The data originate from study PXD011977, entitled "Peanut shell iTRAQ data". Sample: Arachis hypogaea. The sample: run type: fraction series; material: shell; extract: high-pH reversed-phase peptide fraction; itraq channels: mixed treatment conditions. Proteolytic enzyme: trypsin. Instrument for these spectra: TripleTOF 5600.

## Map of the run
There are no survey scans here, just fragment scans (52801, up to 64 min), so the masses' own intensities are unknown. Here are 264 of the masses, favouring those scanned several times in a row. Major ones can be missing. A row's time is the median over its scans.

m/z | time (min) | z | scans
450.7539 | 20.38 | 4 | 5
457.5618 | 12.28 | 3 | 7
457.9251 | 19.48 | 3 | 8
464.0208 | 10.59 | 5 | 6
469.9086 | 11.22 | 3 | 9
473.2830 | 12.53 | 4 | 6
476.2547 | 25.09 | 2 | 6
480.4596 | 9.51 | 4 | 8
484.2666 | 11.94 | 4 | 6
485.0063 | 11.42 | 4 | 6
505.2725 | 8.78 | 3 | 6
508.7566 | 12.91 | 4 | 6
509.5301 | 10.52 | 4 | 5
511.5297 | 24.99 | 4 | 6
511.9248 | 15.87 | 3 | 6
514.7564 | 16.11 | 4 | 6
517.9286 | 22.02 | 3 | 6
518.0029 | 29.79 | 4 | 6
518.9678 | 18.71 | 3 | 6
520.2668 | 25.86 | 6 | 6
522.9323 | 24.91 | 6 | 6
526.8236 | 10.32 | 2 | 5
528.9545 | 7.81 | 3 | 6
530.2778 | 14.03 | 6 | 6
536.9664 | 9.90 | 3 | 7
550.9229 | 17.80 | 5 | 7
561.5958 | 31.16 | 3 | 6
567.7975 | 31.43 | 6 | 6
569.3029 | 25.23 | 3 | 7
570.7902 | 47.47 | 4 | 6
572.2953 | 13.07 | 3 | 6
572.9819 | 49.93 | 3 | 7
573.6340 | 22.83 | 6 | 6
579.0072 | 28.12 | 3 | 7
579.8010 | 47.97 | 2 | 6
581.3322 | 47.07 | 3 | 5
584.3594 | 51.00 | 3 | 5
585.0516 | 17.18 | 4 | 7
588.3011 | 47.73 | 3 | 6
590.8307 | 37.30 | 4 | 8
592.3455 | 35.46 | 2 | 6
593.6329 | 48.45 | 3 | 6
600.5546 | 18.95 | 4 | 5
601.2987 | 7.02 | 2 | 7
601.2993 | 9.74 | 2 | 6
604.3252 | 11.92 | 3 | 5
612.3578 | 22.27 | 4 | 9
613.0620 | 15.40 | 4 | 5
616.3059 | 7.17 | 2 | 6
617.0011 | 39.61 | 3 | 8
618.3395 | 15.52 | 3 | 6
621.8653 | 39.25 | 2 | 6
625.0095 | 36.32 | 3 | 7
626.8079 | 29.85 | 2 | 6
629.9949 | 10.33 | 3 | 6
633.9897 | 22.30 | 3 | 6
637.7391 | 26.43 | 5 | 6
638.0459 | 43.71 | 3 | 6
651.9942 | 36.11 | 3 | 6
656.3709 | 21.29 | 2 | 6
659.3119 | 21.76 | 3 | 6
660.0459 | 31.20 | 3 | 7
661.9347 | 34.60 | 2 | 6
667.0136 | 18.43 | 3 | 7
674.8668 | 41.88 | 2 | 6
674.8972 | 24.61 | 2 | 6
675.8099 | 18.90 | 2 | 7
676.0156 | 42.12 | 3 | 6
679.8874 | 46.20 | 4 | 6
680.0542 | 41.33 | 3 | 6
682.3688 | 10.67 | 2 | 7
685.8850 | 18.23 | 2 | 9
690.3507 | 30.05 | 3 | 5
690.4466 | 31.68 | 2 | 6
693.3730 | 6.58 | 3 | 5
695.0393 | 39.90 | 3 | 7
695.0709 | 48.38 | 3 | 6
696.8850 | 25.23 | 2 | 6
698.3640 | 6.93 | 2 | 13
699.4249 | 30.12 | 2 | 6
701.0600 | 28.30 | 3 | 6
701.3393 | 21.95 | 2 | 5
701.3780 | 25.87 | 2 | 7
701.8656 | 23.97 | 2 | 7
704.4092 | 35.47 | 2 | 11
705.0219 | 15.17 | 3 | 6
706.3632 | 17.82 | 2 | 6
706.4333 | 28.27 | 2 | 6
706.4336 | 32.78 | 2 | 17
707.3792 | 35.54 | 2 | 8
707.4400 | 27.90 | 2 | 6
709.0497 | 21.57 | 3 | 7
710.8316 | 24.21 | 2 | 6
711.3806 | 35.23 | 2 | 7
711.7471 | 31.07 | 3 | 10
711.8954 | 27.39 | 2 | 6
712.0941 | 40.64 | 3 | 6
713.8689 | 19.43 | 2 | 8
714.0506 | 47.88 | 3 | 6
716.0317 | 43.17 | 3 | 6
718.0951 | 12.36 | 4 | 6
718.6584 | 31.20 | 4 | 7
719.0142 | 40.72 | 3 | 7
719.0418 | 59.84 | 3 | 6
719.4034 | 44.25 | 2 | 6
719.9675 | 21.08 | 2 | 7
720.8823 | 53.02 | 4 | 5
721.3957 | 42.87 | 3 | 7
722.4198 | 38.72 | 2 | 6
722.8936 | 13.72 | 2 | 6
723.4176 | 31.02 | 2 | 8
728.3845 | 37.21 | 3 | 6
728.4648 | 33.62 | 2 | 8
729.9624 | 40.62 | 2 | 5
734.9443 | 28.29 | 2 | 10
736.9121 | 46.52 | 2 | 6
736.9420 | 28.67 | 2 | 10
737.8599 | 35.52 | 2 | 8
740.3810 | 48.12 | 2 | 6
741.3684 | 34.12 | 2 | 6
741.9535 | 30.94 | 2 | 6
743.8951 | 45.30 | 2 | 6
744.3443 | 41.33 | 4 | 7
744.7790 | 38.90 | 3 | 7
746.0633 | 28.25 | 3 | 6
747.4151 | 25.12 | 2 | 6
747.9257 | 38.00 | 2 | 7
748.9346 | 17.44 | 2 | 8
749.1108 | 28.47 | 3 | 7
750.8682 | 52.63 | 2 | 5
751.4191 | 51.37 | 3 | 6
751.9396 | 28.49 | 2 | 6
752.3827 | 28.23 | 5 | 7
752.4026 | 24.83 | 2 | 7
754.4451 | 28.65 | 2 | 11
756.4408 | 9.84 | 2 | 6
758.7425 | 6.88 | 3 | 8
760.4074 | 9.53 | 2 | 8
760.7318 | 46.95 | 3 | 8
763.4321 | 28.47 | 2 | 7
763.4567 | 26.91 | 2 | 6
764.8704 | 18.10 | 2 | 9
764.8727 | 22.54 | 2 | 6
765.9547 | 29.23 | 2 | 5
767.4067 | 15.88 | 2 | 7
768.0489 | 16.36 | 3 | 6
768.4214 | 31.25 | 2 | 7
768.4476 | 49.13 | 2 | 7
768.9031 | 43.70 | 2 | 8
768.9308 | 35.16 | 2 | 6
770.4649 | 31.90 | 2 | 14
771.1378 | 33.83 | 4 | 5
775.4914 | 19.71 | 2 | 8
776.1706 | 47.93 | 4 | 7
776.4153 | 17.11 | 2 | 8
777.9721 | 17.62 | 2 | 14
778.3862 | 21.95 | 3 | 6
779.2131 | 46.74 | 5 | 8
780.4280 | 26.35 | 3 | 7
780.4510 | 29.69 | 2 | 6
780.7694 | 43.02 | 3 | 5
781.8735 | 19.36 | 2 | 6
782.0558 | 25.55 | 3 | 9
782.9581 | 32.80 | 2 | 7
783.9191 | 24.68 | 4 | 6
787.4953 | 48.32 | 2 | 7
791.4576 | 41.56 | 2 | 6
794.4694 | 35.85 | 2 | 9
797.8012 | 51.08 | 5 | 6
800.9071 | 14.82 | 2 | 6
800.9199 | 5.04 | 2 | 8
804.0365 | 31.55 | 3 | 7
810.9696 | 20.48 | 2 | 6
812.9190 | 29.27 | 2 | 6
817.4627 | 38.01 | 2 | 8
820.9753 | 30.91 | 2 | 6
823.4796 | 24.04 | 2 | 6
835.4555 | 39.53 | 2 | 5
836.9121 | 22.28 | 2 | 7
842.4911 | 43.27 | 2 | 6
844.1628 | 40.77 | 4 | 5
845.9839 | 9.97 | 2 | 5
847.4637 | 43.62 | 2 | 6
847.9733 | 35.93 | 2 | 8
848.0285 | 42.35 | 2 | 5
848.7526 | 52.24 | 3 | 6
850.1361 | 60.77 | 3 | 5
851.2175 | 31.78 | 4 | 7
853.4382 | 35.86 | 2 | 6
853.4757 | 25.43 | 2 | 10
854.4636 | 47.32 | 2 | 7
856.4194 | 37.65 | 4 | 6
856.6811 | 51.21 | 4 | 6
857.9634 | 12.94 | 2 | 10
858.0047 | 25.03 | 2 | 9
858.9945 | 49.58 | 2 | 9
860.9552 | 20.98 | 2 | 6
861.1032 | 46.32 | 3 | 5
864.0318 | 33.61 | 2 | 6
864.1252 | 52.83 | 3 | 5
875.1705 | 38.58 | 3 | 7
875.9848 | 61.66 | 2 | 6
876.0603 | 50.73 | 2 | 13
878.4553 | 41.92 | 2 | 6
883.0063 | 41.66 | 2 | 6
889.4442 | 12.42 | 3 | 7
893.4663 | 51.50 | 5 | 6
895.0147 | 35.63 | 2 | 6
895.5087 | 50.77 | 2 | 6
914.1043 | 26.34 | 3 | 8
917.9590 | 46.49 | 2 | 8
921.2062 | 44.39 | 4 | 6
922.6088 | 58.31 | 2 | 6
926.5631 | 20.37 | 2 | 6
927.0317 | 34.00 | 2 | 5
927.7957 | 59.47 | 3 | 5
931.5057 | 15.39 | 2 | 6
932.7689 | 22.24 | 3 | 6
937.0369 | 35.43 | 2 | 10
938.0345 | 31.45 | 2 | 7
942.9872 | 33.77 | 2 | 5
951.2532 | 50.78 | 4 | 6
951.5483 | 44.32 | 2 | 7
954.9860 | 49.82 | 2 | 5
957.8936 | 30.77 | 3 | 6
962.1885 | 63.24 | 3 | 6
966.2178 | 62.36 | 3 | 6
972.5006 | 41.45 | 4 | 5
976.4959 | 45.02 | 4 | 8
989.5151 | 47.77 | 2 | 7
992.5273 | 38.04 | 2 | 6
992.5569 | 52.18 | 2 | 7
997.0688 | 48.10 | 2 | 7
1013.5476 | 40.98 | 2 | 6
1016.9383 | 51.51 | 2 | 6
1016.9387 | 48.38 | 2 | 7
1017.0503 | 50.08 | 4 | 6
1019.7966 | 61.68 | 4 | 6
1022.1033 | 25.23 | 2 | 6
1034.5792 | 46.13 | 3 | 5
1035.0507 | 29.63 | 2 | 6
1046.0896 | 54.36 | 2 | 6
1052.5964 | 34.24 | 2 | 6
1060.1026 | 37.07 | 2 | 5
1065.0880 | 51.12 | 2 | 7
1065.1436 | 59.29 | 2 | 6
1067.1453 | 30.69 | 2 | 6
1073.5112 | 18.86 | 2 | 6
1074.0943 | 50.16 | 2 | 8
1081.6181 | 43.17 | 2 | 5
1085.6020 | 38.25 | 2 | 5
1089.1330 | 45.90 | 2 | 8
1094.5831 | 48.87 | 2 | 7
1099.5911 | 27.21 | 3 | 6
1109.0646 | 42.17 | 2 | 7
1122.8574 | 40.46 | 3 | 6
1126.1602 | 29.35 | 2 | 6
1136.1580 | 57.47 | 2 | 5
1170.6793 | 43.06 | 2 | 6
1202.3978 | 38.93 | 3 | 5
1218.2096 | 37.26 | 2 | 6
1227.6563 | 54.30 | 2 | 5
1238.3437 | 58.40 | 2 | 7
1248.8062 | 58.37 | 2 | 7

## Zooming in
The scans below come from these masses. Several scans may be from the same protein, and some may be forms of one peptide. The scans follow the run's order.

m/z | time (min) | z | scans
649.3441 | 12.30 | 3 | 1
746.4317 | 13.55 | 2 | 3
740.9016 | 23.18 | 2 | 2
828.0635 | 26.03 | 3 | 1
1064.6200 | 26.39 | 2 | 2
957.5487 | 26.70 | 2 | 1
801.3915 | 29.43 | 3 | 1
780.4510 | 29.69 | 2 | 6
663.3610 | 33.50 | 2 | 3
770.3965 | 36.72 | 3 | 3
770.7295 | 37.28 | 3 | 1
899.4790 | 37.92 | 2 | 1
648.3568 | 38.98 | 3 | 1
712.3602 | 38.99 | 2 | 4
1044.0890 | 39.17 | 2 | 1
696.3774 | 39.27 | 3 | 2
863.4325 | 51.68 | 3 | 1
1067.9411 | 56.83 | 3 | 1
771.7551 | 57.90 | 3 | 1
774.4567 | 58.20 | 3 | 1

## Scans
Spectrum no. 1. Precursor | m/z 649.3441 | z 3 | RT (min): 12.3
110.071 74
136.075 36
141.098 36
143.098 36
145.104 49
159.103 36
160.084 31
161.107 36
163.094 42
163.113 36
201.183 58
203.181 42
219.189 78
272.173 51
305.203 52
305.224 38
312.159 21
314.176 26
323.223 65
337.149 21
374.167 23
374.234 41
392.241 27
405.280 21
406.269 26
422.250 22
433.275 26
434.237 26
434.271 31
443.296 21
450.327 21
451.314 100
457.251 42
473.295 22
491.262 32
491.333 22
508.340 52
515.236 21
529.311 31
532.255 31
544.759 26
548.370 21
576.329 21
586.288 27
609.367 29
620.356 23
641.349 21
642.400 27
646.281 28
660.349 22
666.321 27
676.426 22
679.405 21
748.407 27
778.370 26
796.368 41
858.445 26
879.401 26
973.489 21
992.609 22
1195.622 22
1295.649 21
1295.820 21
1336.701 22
Candidate: (+304.21)-SVHTEDDESLSLPGR
ID confidence: likely, 70%
Source protein: Transglutaminase-like domain-containing protein (Ahy_B06g081199, A0A444YKC6), if the peptide is right
Explained peaks: y5 = 529.311; y6 = 642.400; b1 = 392.241; b6 = 973.489; b7 2+ = 544.759; b2-H2O = 473.295; immonium H = 110.071

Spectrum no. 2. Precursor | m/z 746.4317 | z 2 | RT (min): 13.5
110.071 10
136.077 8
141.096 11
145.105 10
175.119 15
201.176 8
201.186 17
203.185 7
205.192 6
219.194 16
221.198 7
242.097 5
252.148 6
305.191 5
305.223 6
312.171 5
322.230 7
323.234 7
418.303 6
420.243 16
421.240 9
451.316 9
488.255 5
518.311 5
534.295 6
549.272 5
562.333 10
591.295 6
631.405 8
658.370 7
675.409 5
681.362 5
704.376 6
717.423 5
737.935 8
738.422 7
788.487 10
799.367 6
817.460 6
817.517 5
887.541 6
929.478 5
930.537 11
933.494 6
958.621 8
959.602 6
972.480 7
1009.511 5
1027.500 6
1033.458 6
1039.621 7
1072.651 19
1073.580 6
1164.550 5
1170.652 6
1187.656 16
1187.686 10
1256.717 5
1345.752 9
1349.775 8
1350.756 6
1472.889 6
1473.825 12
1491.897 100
Candidate: (+304.21)-DNGLLLHIHR
ID confidence: near certain, 99%
Source protein: Ribulose bisphosphate carboxylase large chain (rbcL, A0A191UJ50)
Explained peaks: y1 = 175.119; y5 = 675.409; y6 = 788.487; y9 = 1072.651; b1 = 420.243; b3 = 591.295; b4 = 704.376; b5 = 817.460; y5-NH3 = 658.370; precursor-NH3 2+ = 737.935; immonium H = 110.071

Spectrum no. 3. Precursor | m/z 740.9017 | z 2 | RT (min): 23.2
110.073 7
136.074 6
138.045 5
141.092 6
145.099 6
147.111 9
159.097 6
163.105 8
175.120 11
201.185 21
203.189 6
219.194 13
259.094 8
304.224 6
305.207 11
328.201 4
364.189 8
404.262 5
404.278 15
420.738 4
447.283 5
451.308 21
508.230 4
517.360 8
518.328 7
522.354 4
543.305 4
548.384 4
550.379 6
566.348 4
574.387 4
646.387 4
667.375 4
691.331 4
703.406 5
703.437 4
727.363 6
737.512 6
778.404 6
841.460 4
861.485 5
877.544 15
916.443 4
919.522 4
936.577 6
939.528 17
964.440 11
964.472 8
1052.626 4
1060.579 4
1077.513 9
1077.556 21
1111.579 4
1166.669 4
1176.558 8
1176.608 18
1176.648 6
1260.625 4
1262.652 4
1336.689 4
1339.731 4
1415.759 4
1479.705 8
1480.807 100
Candidate: (+304.21)-VLGESAGSMLGR
ID confidence: very likely, 90%
Source protein: Clp R domain-containing protein (Ahy_A04g017565, A0A445DBG1)
Explained peaks: y1 = 175.120; y10 = 964.440; y11 = 1077.556; b1 = 404.278; b2 = 517.360; b3 = 574.387; b4 = 703.437; b6 = 861.485; y3-NH3 = 328.201; precursor = 1480.807

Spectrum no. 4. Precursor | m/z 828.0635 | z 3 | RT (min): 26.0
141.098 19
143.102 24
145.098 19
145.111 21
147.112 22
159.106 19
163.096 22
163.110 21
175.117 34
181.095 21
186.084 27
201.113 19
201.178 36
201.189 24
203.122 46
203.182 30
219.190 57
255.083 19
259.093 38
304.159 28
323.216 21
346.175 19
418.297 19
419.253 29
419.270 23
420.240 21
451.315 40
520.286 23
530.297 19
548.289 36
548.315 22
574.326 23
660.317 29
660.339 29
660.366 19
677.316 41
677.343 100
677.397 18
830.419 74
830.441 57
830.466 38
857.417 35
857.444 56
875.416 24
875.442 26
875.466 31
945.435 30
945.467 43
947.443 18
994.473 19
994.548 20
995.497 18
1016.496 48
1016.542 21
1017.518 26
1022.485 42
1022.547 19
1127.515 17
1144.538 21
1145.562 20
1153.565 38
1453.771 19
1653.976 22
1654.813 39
Candidate: (+304.21)-NEEPTFMGQQADGINLEER
ID confidence: near certain, 99%
Source protein: Uncharacterized protein (Ahy_A01g003701, A0A445ETZ8)
Explained peaks: y1 = 175.117; y2 = 304.159; y5 = 660.339; y7 = 830.441; y8 = 945.467; y9 = 1016.496; y10 = 1144.538; b1 = 419.253; b2 = 548.289; b3 = 677.343; b5 = 875.442; b7 = 1153.565; y10-NH3 = 1127.515; b2-H2O = 530.297; b3-NH3 = 660.317; b5-H2O = 857.444; internal-PTF = 346.175

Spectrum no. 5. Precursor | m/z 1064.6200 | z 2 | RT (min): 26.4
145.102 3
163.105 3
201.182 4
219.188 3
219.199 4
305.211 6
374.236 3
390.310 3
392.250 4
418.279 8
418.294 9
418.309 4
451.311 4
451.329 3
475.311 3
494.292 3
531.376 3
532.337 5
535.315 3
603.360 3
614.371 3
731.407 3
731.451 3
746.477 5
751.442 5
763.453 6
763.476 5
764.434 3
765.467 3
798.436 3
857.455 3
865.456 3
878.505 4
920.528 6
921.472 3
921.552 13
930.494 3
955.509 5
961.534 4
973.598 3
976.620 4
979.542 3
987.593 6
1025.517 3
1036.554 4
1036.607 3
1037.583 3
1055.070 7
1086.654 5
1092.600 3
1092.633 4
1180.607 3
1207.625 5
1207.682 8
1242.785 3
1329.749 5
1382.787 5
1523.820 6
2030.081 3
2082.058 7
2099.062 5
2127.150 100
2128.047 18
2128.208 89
Candidate: (+304.21)-IGGAQFTLN(+0.98)GIHYK(+304.21)
ID confidence: likely, 75%
Other possibilities: (+304.21)-IGGAQFTLNGIHYK(+304.21) via the M+1 peak (long shot, 15%)
Either deamidation, or the instrument picked a heavier isotope.
Source protein: Aldose 1-epimerase (Ahy_B10g105459, A0A444X861)
Explained peaks (top candidate): y1 = 451.311; y2 = 614.371; y3 = 751.442; y5 = 921.552; y6 = 1036.554; b1 = 418.294; b2 = 475.311; b3 = 532.337; b6 = 878.505; b7 = 979.542; b8 = 1092.633; b9 = 1207.682; b7-H2O = 961.534; cleaved tag = 305.211

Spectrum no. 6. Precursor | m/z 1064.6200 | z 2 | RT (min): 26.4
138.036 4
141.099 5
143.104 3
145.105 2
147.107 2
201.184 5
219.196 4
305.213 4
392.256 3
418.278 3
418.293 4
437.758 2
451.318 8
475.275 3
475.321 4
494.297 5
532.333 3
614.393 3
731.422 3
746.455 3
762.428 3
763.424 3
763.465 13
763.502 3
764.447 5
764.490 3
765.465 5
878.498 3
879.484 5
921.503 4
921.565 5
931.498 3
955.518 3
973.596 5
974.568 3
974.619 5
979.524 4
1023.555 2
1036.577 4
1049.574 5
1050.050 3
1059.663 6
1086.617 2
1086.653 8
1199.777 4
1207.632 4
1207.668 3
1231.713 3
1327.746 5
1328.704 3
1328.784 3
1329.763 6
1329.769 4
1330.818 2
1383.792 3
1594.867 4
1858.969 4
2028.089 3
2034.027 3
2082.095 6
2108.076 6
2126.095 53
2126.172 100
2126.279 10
Candidate: (+304.21)-IGGAQFTLN(+0.98)GIHYK(+304.21)
ID confidence: toss-up, 55%
Source protein: Aldose 1-epimerase (Ahy_B10g105459, A0A444X861), if the peptide is right
Explained peaks: y1 = 451.318; y2 = 614.393; y6 = 1036.577; y10 2+ = 763.424; b1 = 418.293; b2 = 475.321; b3 = 532.333; b5 = 731.422; b6 = 878.498; b9 = 1207.668; cleaved tag = 305.213

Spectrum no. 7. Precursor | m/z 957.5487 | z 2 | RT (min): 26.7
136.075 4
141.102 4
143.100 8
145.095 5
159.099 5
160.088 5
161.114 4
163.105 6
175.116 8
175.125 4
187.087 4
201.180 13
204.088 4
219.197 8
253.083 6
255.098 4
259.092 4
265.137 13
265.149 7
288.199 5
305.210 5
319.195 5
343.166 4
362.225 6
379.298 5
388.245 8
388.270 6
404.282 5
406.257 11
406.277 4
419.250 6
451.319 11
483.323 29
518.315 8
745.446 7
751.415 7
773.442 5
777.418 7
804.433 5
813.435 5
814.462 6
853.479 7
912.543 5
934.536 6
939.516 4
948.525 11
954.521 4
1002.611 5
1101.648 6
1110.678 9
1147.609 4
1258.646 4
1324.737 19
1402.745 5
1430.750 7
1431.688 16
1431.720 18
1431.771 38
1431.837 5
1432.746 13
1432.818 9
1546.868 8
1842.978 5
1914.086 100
Candidate: (+304.21)-TPVSDVVVPNNSLLR
ID confidence: very likely, 90%
Source protein: CBS domain-containing protein (Ahy_A04g018064, A0A445DCT7)
Explained peaks: y1 = 175.116; y2 = 288.199; y7 = 813.435; y8 = 912.543; y10 = 1110.678; b1 = 406.257; b5 = 804.433; b8 = 1101.648; precursor-H2O 2+ = 948.525; precursor = 1914.086; cleaved tag = 305.210

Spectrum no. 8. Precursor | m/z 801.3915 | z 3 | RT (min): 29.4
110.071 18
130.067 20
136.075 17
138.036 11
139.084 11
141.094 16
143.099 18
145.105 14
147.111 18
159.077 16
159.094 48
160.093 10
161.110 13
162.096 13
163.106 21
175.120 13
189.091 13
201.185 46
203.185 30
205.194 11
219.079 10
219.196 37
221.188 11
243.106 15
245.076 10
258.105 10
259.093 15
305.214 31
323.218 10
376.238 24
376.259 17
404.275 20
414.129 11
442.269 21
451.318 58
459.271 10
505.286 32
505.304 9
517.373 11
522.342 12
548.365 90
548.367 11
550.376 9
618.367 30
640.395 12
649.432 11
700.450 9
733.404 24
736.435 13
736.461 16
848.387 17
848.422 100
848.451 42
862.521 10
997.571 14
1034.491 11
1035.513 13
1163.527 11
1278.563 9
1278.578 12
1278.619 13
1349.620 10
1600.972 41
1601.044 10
Candidate: (+304.21)-AELDDWEDAADMSTPK(+304.21)
ID confidence: near certain, 99%
Source protein: Eukaryotic translation initiation factor 4G (Ahy_B06g085069, A0A444YTF1)
Explained peaks: y1 = 451.318; y2 = 548.367; y4 = 736.461; b2 = 505.286; b3 = 618.367; b4 = 733.404; b5 = 848.422; b6 = 1034.491; b8 = 1278.578; b9 = 1349.620; internal-DAA = 258.105; immonium W = 159.094; cleaved tag = 305.214

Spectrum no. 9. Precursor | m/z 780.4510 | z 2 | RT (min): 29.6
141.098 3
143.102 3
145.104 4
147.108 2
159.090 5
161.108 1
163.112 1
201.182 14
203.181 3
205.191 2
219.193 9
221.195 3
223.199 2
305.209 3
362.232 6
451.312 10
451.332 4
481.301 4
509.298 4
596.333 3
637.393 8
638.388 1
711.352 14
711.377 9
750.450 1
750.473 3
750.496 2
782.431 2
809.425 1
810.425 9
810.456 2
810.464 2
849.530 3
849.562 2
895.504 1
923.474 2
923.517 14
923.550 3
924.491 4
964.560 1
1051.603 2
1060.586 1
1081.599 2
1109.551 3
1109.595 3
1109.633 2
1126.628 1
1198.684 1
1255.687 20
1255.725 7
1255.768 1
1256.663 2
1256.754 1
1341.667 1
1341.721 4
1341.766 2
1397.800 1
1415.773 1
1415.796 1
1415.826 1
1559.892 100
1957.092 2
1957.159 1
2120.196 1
Candidate: (+304.21)-GFSDVLWK(+304.21)
ID confidence: near certain, 99%
Source protein: Aldose 1-epimerase (Ahy_B10g105459, A0A444X861)
Explained peaks: y1 = 451.312; y2 = 637.393; y3 = 750.473; y4 = 849.562; y5 = 964.560; y6 = 1051.603; y7 = 1198.684; b1 = 362.232; b2 = 509.298; b3 = 596.333; b4 = 711.352; b5 = 810.425; b6 = 923.517; b7 = 1109.595; a2 = 481.301; a5 = 782.431; a7 = 1081.599; precursor = 1559.892; immonium W = 159.090; cleaved tag = 305.209

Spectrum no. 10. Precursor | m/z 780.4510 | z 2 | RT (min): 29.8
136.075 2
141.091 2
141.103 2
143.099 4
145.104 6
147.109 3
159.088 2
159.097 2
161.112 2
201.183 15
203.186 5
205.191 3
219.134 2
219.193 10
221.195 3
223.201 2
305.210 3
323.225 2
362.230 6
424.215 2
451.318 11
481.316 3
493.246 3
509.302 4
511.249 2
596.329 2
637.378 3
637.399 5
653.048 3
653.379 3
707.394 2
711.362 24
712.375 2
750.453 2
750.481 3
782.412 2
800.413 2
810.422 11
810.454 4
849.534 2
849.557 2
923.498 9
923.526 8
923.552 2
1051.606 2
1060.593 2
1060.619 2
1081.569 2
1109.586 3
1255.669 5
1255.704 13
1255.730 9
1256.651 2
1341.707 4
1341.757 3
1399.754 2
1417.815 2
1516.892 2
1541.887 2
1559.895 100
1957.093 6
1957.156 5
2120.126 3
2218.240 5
The same precursor as scan 9 and at about the same time. Recurring here: scan 9's b5, b6, b7, y1, y2, y3, y4 and y6.
Candidate: (+304.21)-GFSDVLWK(+304.21)
ID confidence: near certain, 99%
Source protein: Aldose 1-epimerase (Ahy_B10g105459, A0A444X861)
Explained peaks: y1 = 451.318; y2 = 637.399; y3 = 750.481; y4 = 849.557; y6 = 1051.606; b1 = 362.230; b2 = 509.302; b3 = 596.329; b4 = 711.362; b5 = 810.422; b6 = 923.526; b7 = 1109.586; a2 = 481.316; precursor = 1559.895; cleaved tag = 305.210

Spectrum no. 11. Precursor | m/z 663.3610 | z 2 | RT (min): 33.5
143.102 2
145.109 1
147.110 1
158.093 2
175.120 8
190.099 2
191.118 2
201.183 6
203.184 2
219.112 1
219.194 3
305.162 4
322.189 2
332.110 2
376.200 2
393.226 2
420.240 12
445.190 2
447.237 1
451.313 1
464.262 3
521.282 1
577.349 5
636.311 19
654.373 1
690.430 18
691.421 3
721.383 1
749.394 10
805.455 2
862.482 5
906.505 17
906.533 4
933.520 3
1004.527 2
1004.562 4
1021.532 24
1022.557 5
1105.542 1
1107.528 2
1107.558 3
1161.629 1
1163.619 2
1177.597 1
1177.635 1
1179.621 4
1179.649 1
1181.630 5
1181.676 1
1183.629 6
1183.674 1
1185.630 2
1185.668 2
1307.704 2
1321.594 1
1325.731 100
Candidate: (+304.21)-DTDILAAFR
ID confidence: near certain, 99%
Source protein: Ribulose bisphosphate carboxylase large chain (rbcL, A0A191UJ50)
Explained peaks: y1 = 175.120; y2 = 322.189; y3 = 393.226; y4 = 464.262; y5 = 577.349; y6 = 690.430; y7 = 805.455; y8 = 906.505; b1 = 420.240; b2 = 521.282; b3 = 636.311; b4 = 749.394; b5 = 862.482; b6 = 933.520; b7 = 1004.562; y1-NH3 = 158.093; y2-NH3 = 305.162; y3-NH3 = 376.200; y4-NH3 = 447.237; precursor-H2O 2+ = 654.373; precursor = 1325.731

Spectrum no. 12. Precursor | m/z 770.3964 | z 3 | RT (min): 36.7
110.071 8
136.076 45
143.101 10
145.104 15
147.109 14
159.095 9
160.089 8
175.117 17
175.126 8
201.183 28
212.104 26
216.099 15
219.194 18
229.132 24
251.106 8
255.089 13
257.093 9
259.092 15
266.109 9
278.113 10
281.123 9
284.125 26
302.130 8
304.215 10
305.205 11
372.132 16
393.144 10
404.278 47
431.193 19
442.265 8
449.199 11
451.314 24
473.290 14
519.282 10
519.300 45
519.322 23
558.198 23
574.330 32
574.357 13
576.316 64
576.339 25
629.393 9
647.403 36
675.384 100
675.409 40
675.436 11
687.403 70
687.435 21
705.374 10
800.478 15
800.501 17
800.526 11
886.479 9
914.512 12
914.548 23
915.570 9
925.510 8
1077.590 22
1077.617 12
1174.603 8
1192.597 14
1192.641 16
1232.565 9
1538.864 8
Candidate: (+304.21)-VN(+0.98)GVPNC(+57.02)ADYNLLTNIAR
ID confidence: near certain, 99%
Source protein: Fibronectin type III-like domain-containing protein (Ahy_A07g033557, A0A445C9U1)
Explained peaks: y1 = 175.117; y4 = 473.290; y5 = 574.330; y6 = 687.403; y7 = 800.501; y8 = 914.548; y9 = 1077.617; y10 = 1192.641; b1 = 404.278; b2 = 519.300; b3 = 576.339; b4 = 675.409; b6 = 886.479; b9 = 1232.565; y2-NH3 = 229.132; y10-H2O = 1174.603; a4 = 647.403; internal-PNC(+57.02) = 372.132; internal-DYN = 393.144; internal-NLLT = 442.265; internal-PNC(+57.02)AD = 558.198; immonium Y = 136.076

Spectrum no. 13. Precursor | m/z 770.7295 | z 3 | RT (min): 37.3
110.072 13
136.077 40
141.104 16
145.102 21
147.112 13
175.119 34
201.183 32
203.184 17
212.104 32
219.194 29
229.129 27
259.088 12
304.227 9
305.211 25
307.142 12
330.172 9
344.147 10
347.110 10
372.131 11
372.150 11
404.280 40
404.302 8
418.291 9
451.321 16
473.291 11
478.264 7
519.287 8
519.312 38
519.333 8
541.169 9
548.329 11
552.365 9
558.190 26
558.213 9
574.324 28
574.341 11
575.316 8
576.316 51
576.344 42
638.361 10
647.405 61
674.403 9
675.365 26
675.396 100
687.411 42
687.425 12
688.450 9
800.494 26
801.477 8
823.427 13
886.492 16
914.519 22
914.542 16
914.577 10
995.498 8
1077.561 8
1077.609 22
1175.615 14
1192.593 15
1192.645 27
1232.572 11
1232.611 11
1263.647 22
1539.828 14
Candidate: (+304.21)-VN(+0.98)GVPNC(+57.02)ADYNLLTNIAR via the M+1 peak
ID confidence: very likely, 90%
Source protein: Fibronectin type III-like domain-containing protein (Ahy_A07g033557, A0A445C9U1)
Explained peaks: y1 = 175.119; y4 = 473.291; y5 = 574.324; y6 = 687.411; y7 = 800.494; y8 = 914.542; y9 = 1077.609; y10 = 1192.645; y11 = 1263.647; b1 = 404.280; b2 = 519.312; b4 = 675.396; b6 = 886.492; b9 = 1232.572; y2-NH3 = 229.129; y10-NH3 = 1175.615; a3 = 548.329; a4 = 647.405; internal-PN = 212.104; internal-PNC(+57.02) = 372.131; immonium Y = 136.077; cleaved tag = 305.211

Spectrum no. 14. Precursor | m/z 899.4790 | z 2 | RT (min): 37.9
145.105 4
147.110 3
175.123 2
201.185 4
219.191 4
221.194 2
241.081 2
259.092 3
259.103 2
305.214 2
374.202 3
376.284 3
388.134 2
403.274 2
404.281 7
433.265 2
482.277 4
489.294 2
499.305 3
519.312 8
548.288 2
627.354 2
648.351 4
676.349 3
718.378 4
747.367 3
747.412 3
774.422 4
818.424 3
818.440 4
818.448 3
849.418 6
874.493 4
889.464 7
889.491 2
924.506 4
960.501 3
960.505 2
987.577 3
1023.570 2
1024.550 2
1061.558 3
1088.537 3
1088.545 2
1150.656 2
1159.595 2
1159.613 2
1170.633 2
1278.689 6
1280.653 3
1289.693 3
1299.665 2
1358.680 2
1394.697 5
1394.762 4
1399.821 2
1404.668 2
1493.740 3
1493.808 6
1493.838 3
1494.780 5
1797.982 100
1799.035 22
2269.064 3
Candidate: (+304.21)-VDEYIVFQPLDR
ID confidence: very likely, 90%
Source protein: Clp R domain-containing protein (Ahy_A04g017565, A0A445DBG1)
Explained peaks: y7 = 874.493; y8 = 987.577; y11 = 1394.697; b1 = 404.281; b2 = 519.312; b3 = 648.351; b5 = 924.506; b6 = 1023.570; b7 = 1170.633; y4-H2O = 482.277; a1 = 376.284; precursor = 1797.982; cleaved tag = 305.214

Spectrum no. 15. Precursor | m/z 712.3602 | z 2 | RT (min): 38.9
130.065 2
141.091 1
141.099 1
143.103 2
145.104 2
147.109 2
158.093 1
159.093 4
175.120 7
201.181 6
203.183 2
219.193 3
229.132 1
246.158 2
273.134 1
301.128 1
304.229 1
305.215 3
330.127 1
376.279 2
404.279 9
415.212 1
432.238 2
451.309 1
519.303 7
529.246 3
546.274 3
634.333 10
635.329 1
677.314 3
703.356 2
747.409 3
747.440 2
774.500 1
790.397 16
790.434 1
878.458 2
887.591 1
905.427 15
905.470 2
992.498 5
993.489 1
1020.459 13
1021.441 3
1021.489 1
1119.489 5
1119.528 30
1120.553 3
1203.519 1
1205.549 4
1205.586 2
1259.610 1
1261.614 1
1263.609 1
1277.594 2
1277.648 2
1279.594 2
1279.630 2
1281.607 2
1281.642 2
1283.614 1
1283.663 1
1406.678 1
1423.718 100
Candidate: (+304.21)-VDDLMNWAR
ID confidence: near certain, 99%
Source protein: NADH:ubiquinone oxidoreductase-like 20kDa subunit domain-containing protein (Ahy_B06g085847, A0A444YVR7)
Explained peaks: y1 = 175.120; y2 = 246.158; y3 = 432.238; y4 = 546.274; y5 = 677.314; y6 = 790.397; y7 = 905.427; y8 = 1020.459; b1 = 404.279; b2 = 519.303; b3 = 634.333; b4 = 747.409; b5 = 878.458; b6 = 992.498; y1-NH3 = 158.093; y2-NH3 = 229.132; y3-NH3 = 415.212; y4-NH3 = 529.246; a1 = 376.279; precursor-H2O 2+ = 703.356; precursor = 1423.718; immonium W = 159.093

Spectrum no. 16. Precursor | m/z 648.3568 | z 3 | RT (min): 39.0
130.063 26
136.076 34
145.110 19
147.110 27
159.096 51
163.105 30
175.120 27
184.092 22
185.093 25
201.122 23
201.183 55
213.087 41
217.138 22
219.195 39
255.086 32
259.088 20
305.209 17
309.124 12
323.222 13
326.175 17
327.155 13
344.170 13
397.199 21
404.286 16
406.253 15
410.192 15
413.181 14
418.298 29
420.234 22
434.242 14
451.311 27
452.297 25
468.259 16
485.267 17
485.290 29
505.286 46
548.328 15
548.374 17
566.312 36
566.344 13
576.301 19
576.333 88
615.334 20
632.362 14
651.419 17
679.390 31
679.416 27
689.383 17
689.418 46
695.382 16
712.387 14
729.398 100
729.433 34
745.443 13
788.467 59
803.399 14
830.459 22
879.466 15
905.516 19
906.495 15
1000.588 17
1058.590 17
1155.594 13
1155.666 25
Candidate: (+304.21)-EAALVPDLTPFPVNR
ID confidence: near certain, 99%
Source protein: Copper ion binding (Ahy_B02g057474, A0A445ACG8)
Explained peaks: y1 = 175.120; y4 = 485.290; y5 = 632.362; y6 = 729.398; y7 = 830.459; y10 = 1155.594; b2 = 505.286; b3 = 576.333; b4 = 689.418; b5 = 788.467; y4-NH3 = 468.259; y5-NH3 = 615.334; y6-NH3 = 712.387; a1 = 406.253; a3 = 548.328; internal-PDL = 326.175

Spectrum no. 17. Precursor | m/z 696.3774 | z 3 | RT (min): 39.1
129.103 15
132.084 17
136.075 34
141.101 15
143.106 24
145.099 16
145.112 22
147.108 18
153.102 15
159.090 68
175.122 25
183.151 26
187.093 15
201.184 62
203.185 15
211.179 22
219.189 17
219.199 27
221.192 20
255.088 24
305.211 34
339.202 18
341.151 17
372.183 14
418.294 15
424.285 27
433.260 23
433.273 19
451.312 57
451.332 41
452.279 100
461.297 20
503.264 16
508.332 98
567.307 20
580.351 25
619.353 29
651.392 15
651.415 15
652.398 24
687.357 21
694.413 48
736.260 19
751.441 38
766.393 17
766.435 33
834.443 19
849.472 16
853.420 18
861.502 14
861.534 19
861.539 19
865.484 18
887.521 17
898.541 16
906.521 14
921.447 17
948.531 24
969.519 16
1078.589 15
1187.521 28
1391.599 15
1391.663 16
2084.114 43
Candidate: (+304.21)-QWFVTMEPLAEK(+304.21)
ID confidence: near certain, 99%
Source protein: valine--tRNA ligase (Ahy_B06g083982, A0A444YQZ8)
Explained peaks: y1 = 451.312; y2 = 580.351; y3 = 651.392; y5 = 861.534; b1 = 433.273; b2 = 619.353; b4 = 865.484; b5-H2O = 948.531; immonium W = 159.090; cleaved tag = 305.211

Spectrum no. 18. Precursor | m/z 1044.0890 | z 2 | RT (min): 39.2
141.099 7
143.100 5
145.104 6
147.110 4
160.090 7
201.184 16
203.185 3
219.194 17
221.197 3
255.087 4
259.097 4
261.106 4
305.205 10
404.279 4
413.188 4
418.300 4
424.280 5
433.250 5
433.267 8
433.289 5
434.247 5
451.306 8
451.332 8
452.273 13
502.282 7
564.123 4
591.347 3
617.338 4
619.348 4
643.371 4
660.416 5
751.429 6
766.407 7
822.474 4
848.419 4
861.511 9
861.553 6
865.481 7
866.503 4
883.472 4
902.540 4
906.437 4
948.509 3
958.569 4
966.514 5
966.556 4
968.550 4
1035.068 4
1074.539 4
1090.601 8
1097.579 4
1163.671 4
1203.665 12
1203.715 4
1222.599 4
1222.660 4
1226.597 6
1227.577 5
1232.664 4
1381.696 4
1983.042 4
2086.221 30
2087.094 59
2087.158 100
The same neutral mass as scan 17, in a different charge state and at about the same time. Recurring here: that scan's b1, b2, b4 and y1.
Candidate: (+304.21)-QWFVTMEPLAEK(+304.21)
ID confidence: very likely, 90%
Source protein: valine--tRNA ligase (Ahy_B06g083982, A0A444YQZ8)
Explained peaks: y1 = 451.306; y8 = 1222.660; b1 = 433.267; b2 = 619.348; b3 = 766.407; b4 = 865.481; b5 = 966.514; b6 = 1097.579; b7 = 1226.597; b5-H2O = 948.509; a2 = 591.347; precursor-H2O 2+ = 1035.068

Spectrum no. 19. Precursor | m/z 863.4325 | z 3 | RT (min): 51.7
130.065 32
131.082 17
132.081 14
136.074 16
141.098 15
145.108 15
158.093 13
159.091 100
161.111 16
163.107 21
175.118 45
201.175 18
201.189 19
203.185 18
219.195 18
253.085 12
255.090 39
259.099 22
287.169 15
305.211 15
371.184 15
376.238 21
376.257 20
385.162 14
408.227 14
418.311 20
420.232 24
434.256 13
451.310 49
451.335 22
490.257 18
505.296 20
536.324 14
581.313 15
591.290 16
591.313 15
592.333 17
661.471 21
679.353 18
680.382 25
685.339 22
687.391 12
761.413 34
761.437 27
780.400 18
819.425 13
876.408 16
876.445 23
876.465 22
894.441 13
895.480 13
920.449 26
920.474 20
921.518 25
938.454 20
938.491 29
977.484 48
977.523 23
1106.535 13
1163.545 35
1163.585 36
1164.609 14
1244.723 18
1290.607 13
Candidate: (+304.21)-AESSTGTWTTVWTDGLTSLDR
ID confidence: near certain, 99%
Source protein: Ribulose bisphosphate carboxylase large chain (rbcL, A0A191UJ50)
Explained peaks: y1 = 175.118; y4 = 490.257; y5 = 591.313; y7 = 761.413; y8 = 876.445; y9 = 977.484; y10 = 1163.585; b2 = 505.296; b3 = 592.333; b4 = 679.353; b5 = 780.400; b7 = 938.491; y1-NH3 = 158.093; b6-H2O = 819.425; b7-H2O = 920.474; b8-H2O = 1106.535; immonium W = 159.091; cleaved tag = 305.211

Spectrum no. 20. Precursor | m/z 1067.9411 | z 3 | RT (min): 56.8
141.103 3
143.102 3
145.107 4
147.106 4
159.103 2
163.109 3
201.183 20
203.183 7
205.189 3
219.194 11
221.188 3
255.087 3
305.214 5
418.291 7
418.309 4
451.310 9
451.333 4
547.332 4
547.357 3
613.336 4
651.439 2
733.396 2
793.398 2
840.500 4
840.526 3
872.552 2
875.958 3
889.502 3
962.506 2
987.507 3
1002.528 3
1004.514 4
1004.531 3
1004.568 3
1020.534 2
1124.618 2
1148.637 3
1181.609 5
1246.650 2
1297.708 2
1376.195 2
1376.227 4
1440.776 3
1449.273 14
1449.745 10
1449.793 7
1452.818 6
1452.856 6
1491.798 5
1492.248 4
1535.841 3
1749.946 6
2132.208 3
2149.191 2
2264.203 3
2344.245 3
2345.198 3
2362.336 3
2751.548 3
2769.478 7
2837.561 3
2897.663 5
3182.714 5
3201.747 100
Candidate: (+304.21)-LEGERDITLGFVDLLRDDFIEK(+304.21)
ID confidence: very likely, 90%
Source protein: Ribulose bisphosphate carboxylase large chain (rbcL, A0A191UJ50)
Explained peaks: y1 = 451.310; y4 = 840.500; y9 = 1452.818; b1 = 418.291; b2 = 547.332; b4 = 733.396; b5 = 889.502; b6 = 1004.531; b11 = 1535.841; b13 = 1749.946; b16 = 2132.208; b18 2+ = 1181.609; b21 2+ = 1376.227; y17-NH3 2+ = 1148.637; b6-NH3 = 987.507; b18-H2O = 2344.245; b18-NH3 = 2345.198; b19-NH3 2+ = 1246.650; precursor = 3201.747

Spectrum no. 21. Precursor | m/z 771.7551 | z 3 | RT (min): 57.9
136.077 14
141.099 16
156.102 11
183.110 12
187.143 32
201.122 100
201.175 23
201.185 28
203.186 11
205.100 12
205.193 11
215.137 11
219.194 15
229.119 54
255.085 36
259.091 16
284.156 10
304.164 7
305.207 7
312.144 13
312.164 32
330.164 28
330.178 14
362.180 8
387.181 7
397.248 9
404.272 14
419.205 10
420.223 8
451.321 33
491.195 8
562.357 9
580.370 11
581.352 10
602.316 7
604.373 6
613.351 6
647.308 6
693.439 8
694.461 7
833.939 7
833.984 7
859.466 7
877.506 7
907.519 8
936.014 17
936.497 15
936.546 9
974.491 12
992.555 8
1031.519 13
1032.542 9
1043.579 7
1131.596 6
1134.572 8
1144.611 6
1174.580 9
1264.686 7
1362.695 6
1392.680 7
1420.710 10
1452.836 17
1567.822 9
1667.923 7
Candidate: DITLGFVDLLRDDFIEK(+304.21)
ID confidence: near certain, 99%
Source protein: Ribulose bisphosphate carboxylase large chain (rbcL, A0A191UJ50)
Explained peaks: y1 = 451.321; y2 = 580.370; y3 = 693.439; y9 = 1452.836; y11 2+ = 833.984; y12 2+ = 907.519; y13 2+ = 936.014; y14 2+ = 992.555; b2 = 229.119; b3 = 330.164; y2-H2O = 562.357; b11-H2O 2+ = 613.351; a2 = 201.122; internal-GFV = 304.164

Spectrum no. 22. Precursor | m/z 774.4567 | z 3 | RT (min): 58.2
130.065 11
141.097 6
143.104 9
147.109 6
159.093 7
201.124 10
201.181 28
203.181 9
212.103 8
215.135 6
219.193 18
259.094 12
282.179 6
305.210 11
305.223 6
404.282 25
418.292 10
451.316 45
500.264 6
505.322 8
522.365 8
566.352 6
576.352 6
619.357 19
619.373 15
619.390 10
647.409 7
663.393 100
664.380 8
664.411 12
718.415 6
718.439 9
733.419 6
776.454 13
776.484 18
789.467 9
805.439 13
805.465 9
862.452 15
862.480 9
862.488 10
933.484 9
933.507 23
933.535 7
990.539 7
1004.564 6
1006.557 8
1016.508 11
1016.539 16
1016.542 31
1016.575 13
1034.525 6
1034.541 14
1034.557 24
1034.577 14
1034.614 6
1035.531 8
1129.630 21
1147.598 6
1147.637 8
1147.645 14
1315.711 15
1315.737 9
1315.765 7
Candidate: (+304.21)-VTNWGATLVSLVLPDK(+304.21)
ID confidence: near certain, 99%
Source protein: Aldose 1-epimerase (Ahy_B10g105459, A0A444X861)
Explained peaks: y1 = 451.316; y2 = 566.352; y3 = 663.393; y4 = 776.484; b1 = 404.282; b2 = 505.322; b3 = 619.373; b4 = 805.439; b5 = 862.480; b6 = 933.507; b7 = 1034.557; b8 = 1147.645; b7-H2O = 1016.542; b8-H2O = 1129.630; b10-H2O = 1315.737; a7 = 1006.557; internal-SL = 201.124; immonium W = 159.093

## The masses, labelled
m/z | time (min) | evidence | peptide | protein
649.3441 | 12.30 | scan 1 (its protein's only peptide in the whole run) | (+304.21)-SVHTEDDESLSLPGR (uncertain) | Transglutaminase-like domain-containing protein (A0A444YKC6), if the peptide is right (rests on one peptide)
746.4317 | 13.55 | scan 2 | (+304.21)-DNGLLLHIHR | rbcL
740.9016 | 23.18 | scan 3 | (+304.21)-VLGESAGSMLGR | Clp R domain-containing protein (A0A445DBG1)
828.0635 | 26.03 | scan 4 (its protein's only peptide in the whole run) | (+304.21)-NEEPTFMGQQADGINLEER | Uncharacterized protein (A0A445ETZ8) (rests on one peptide)
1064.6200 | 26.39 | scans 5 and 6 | (+304.21)-IGGAQFTLN(+0.98)GIHYK(+304.21) (uncertain) | Aldose 1-epimerase (A0A444X861)
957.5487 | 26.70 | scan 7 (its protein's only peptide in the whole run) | (+304.21)-TPVSDVVVPNNSLLR | CBS domain-containing protein (A0A445DCT7) (rests on one peptide)
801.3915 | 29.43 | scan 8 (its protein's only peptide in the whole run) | (+304.21)-AELDDWEDAADMSTPK(+304.21) | Eukaryotic translation initiation factor 4G (A0A444YTF1) (rests on one peptide)
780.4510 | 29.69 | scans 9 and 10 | (+304.21)-GFSDVLWK(+304.21) | Aldose 1-epimerase (A0A444X861)
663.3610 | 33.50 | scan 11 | (+304.21)-DTDILAAFR | rbcL
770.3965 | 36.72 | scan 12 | (+304.21)-VN(+0.98)GVPNC(+57.02)ADYNLLTNIAR | Fibronectin type III-like domain-containing protein (A0A445C9U1)
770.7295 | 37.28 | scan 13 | (+304.21)-VN(+0.98)GVPNC(+57.02)ADYNLLTNIAR via the M+1 peak | Fibronectin type III-like domain-containing protein (A0A445C9U1)
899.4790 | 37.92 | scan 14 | (+304.21)-VDEYIVFQPLDR | Clp R domain-containing protein (A0A445DBG1)
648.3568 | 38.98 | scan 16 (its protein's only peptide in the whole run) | (+304.21)-EAALVPDLTPFPVNR | Copper ion binding (A0A445ACG8) (rests on one peptide)
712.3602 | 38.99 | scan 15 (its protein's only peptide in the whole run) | (+304.21)-VDDLMNWAR | NADH:ubiquinone oxidoreductase-like 20kDa subunit domain-containing protein (A0A444YVR7) (rests on one peptide)
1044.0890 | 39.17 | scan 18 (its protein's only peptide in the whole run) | (+304.21)-QWFVTMEPLAEK(+304.21) | valine--tRNA ligase (A0A444YQZ8) (rests on one peptide)
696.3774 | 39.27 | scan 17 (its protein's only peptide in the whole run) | (+304.21)-QWFVTMEPLAEK(+304.21) | valine--tRNA ligase (A0A444YQZ8) (rests on one peptide)
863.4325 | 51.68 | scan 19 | (+304.21)-AESSTGTWTTVWTDGLTSLDR | rbcL
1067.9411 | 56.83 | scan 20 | (+304.21)-LEGERDITLGFVDLLRDDFIEK(+304.21) | rbcL
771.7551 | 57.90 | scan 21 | DITLGFVDLLRDDFIEK(+304.21) | rbcL
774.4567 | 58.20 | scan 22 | (+304.21)-VTNWGATLVSLVLPDK(+304.21) | Aldose 1-epimerase (A0A444X861)

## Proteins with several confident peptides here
- Scans 2, 11, 19, 20 and 21: 5 peptides of Ribulose bisphosphate carboxylase large chain (rbcL, A0A191UJ50). These scans cover residues 33-41, 59-79, 286-295 and 335-356 of its 475 residues.
- Scans 3 and 14: 2 peptides of Clp R domain-containing protein (Ahy_A04g017565, A0A445DBG1). These scans cover residues 157-168 and 849-860 of its 980 residues.
- Scans 5, 9, 10 and 22: 3 peptides of Aldose 1-epimerase (Ahy_B10g105459, A0A444X861). These scans cover residues 95-108, 124-131 and 438-453 of its 797 residues. Scan 6 may belong here too.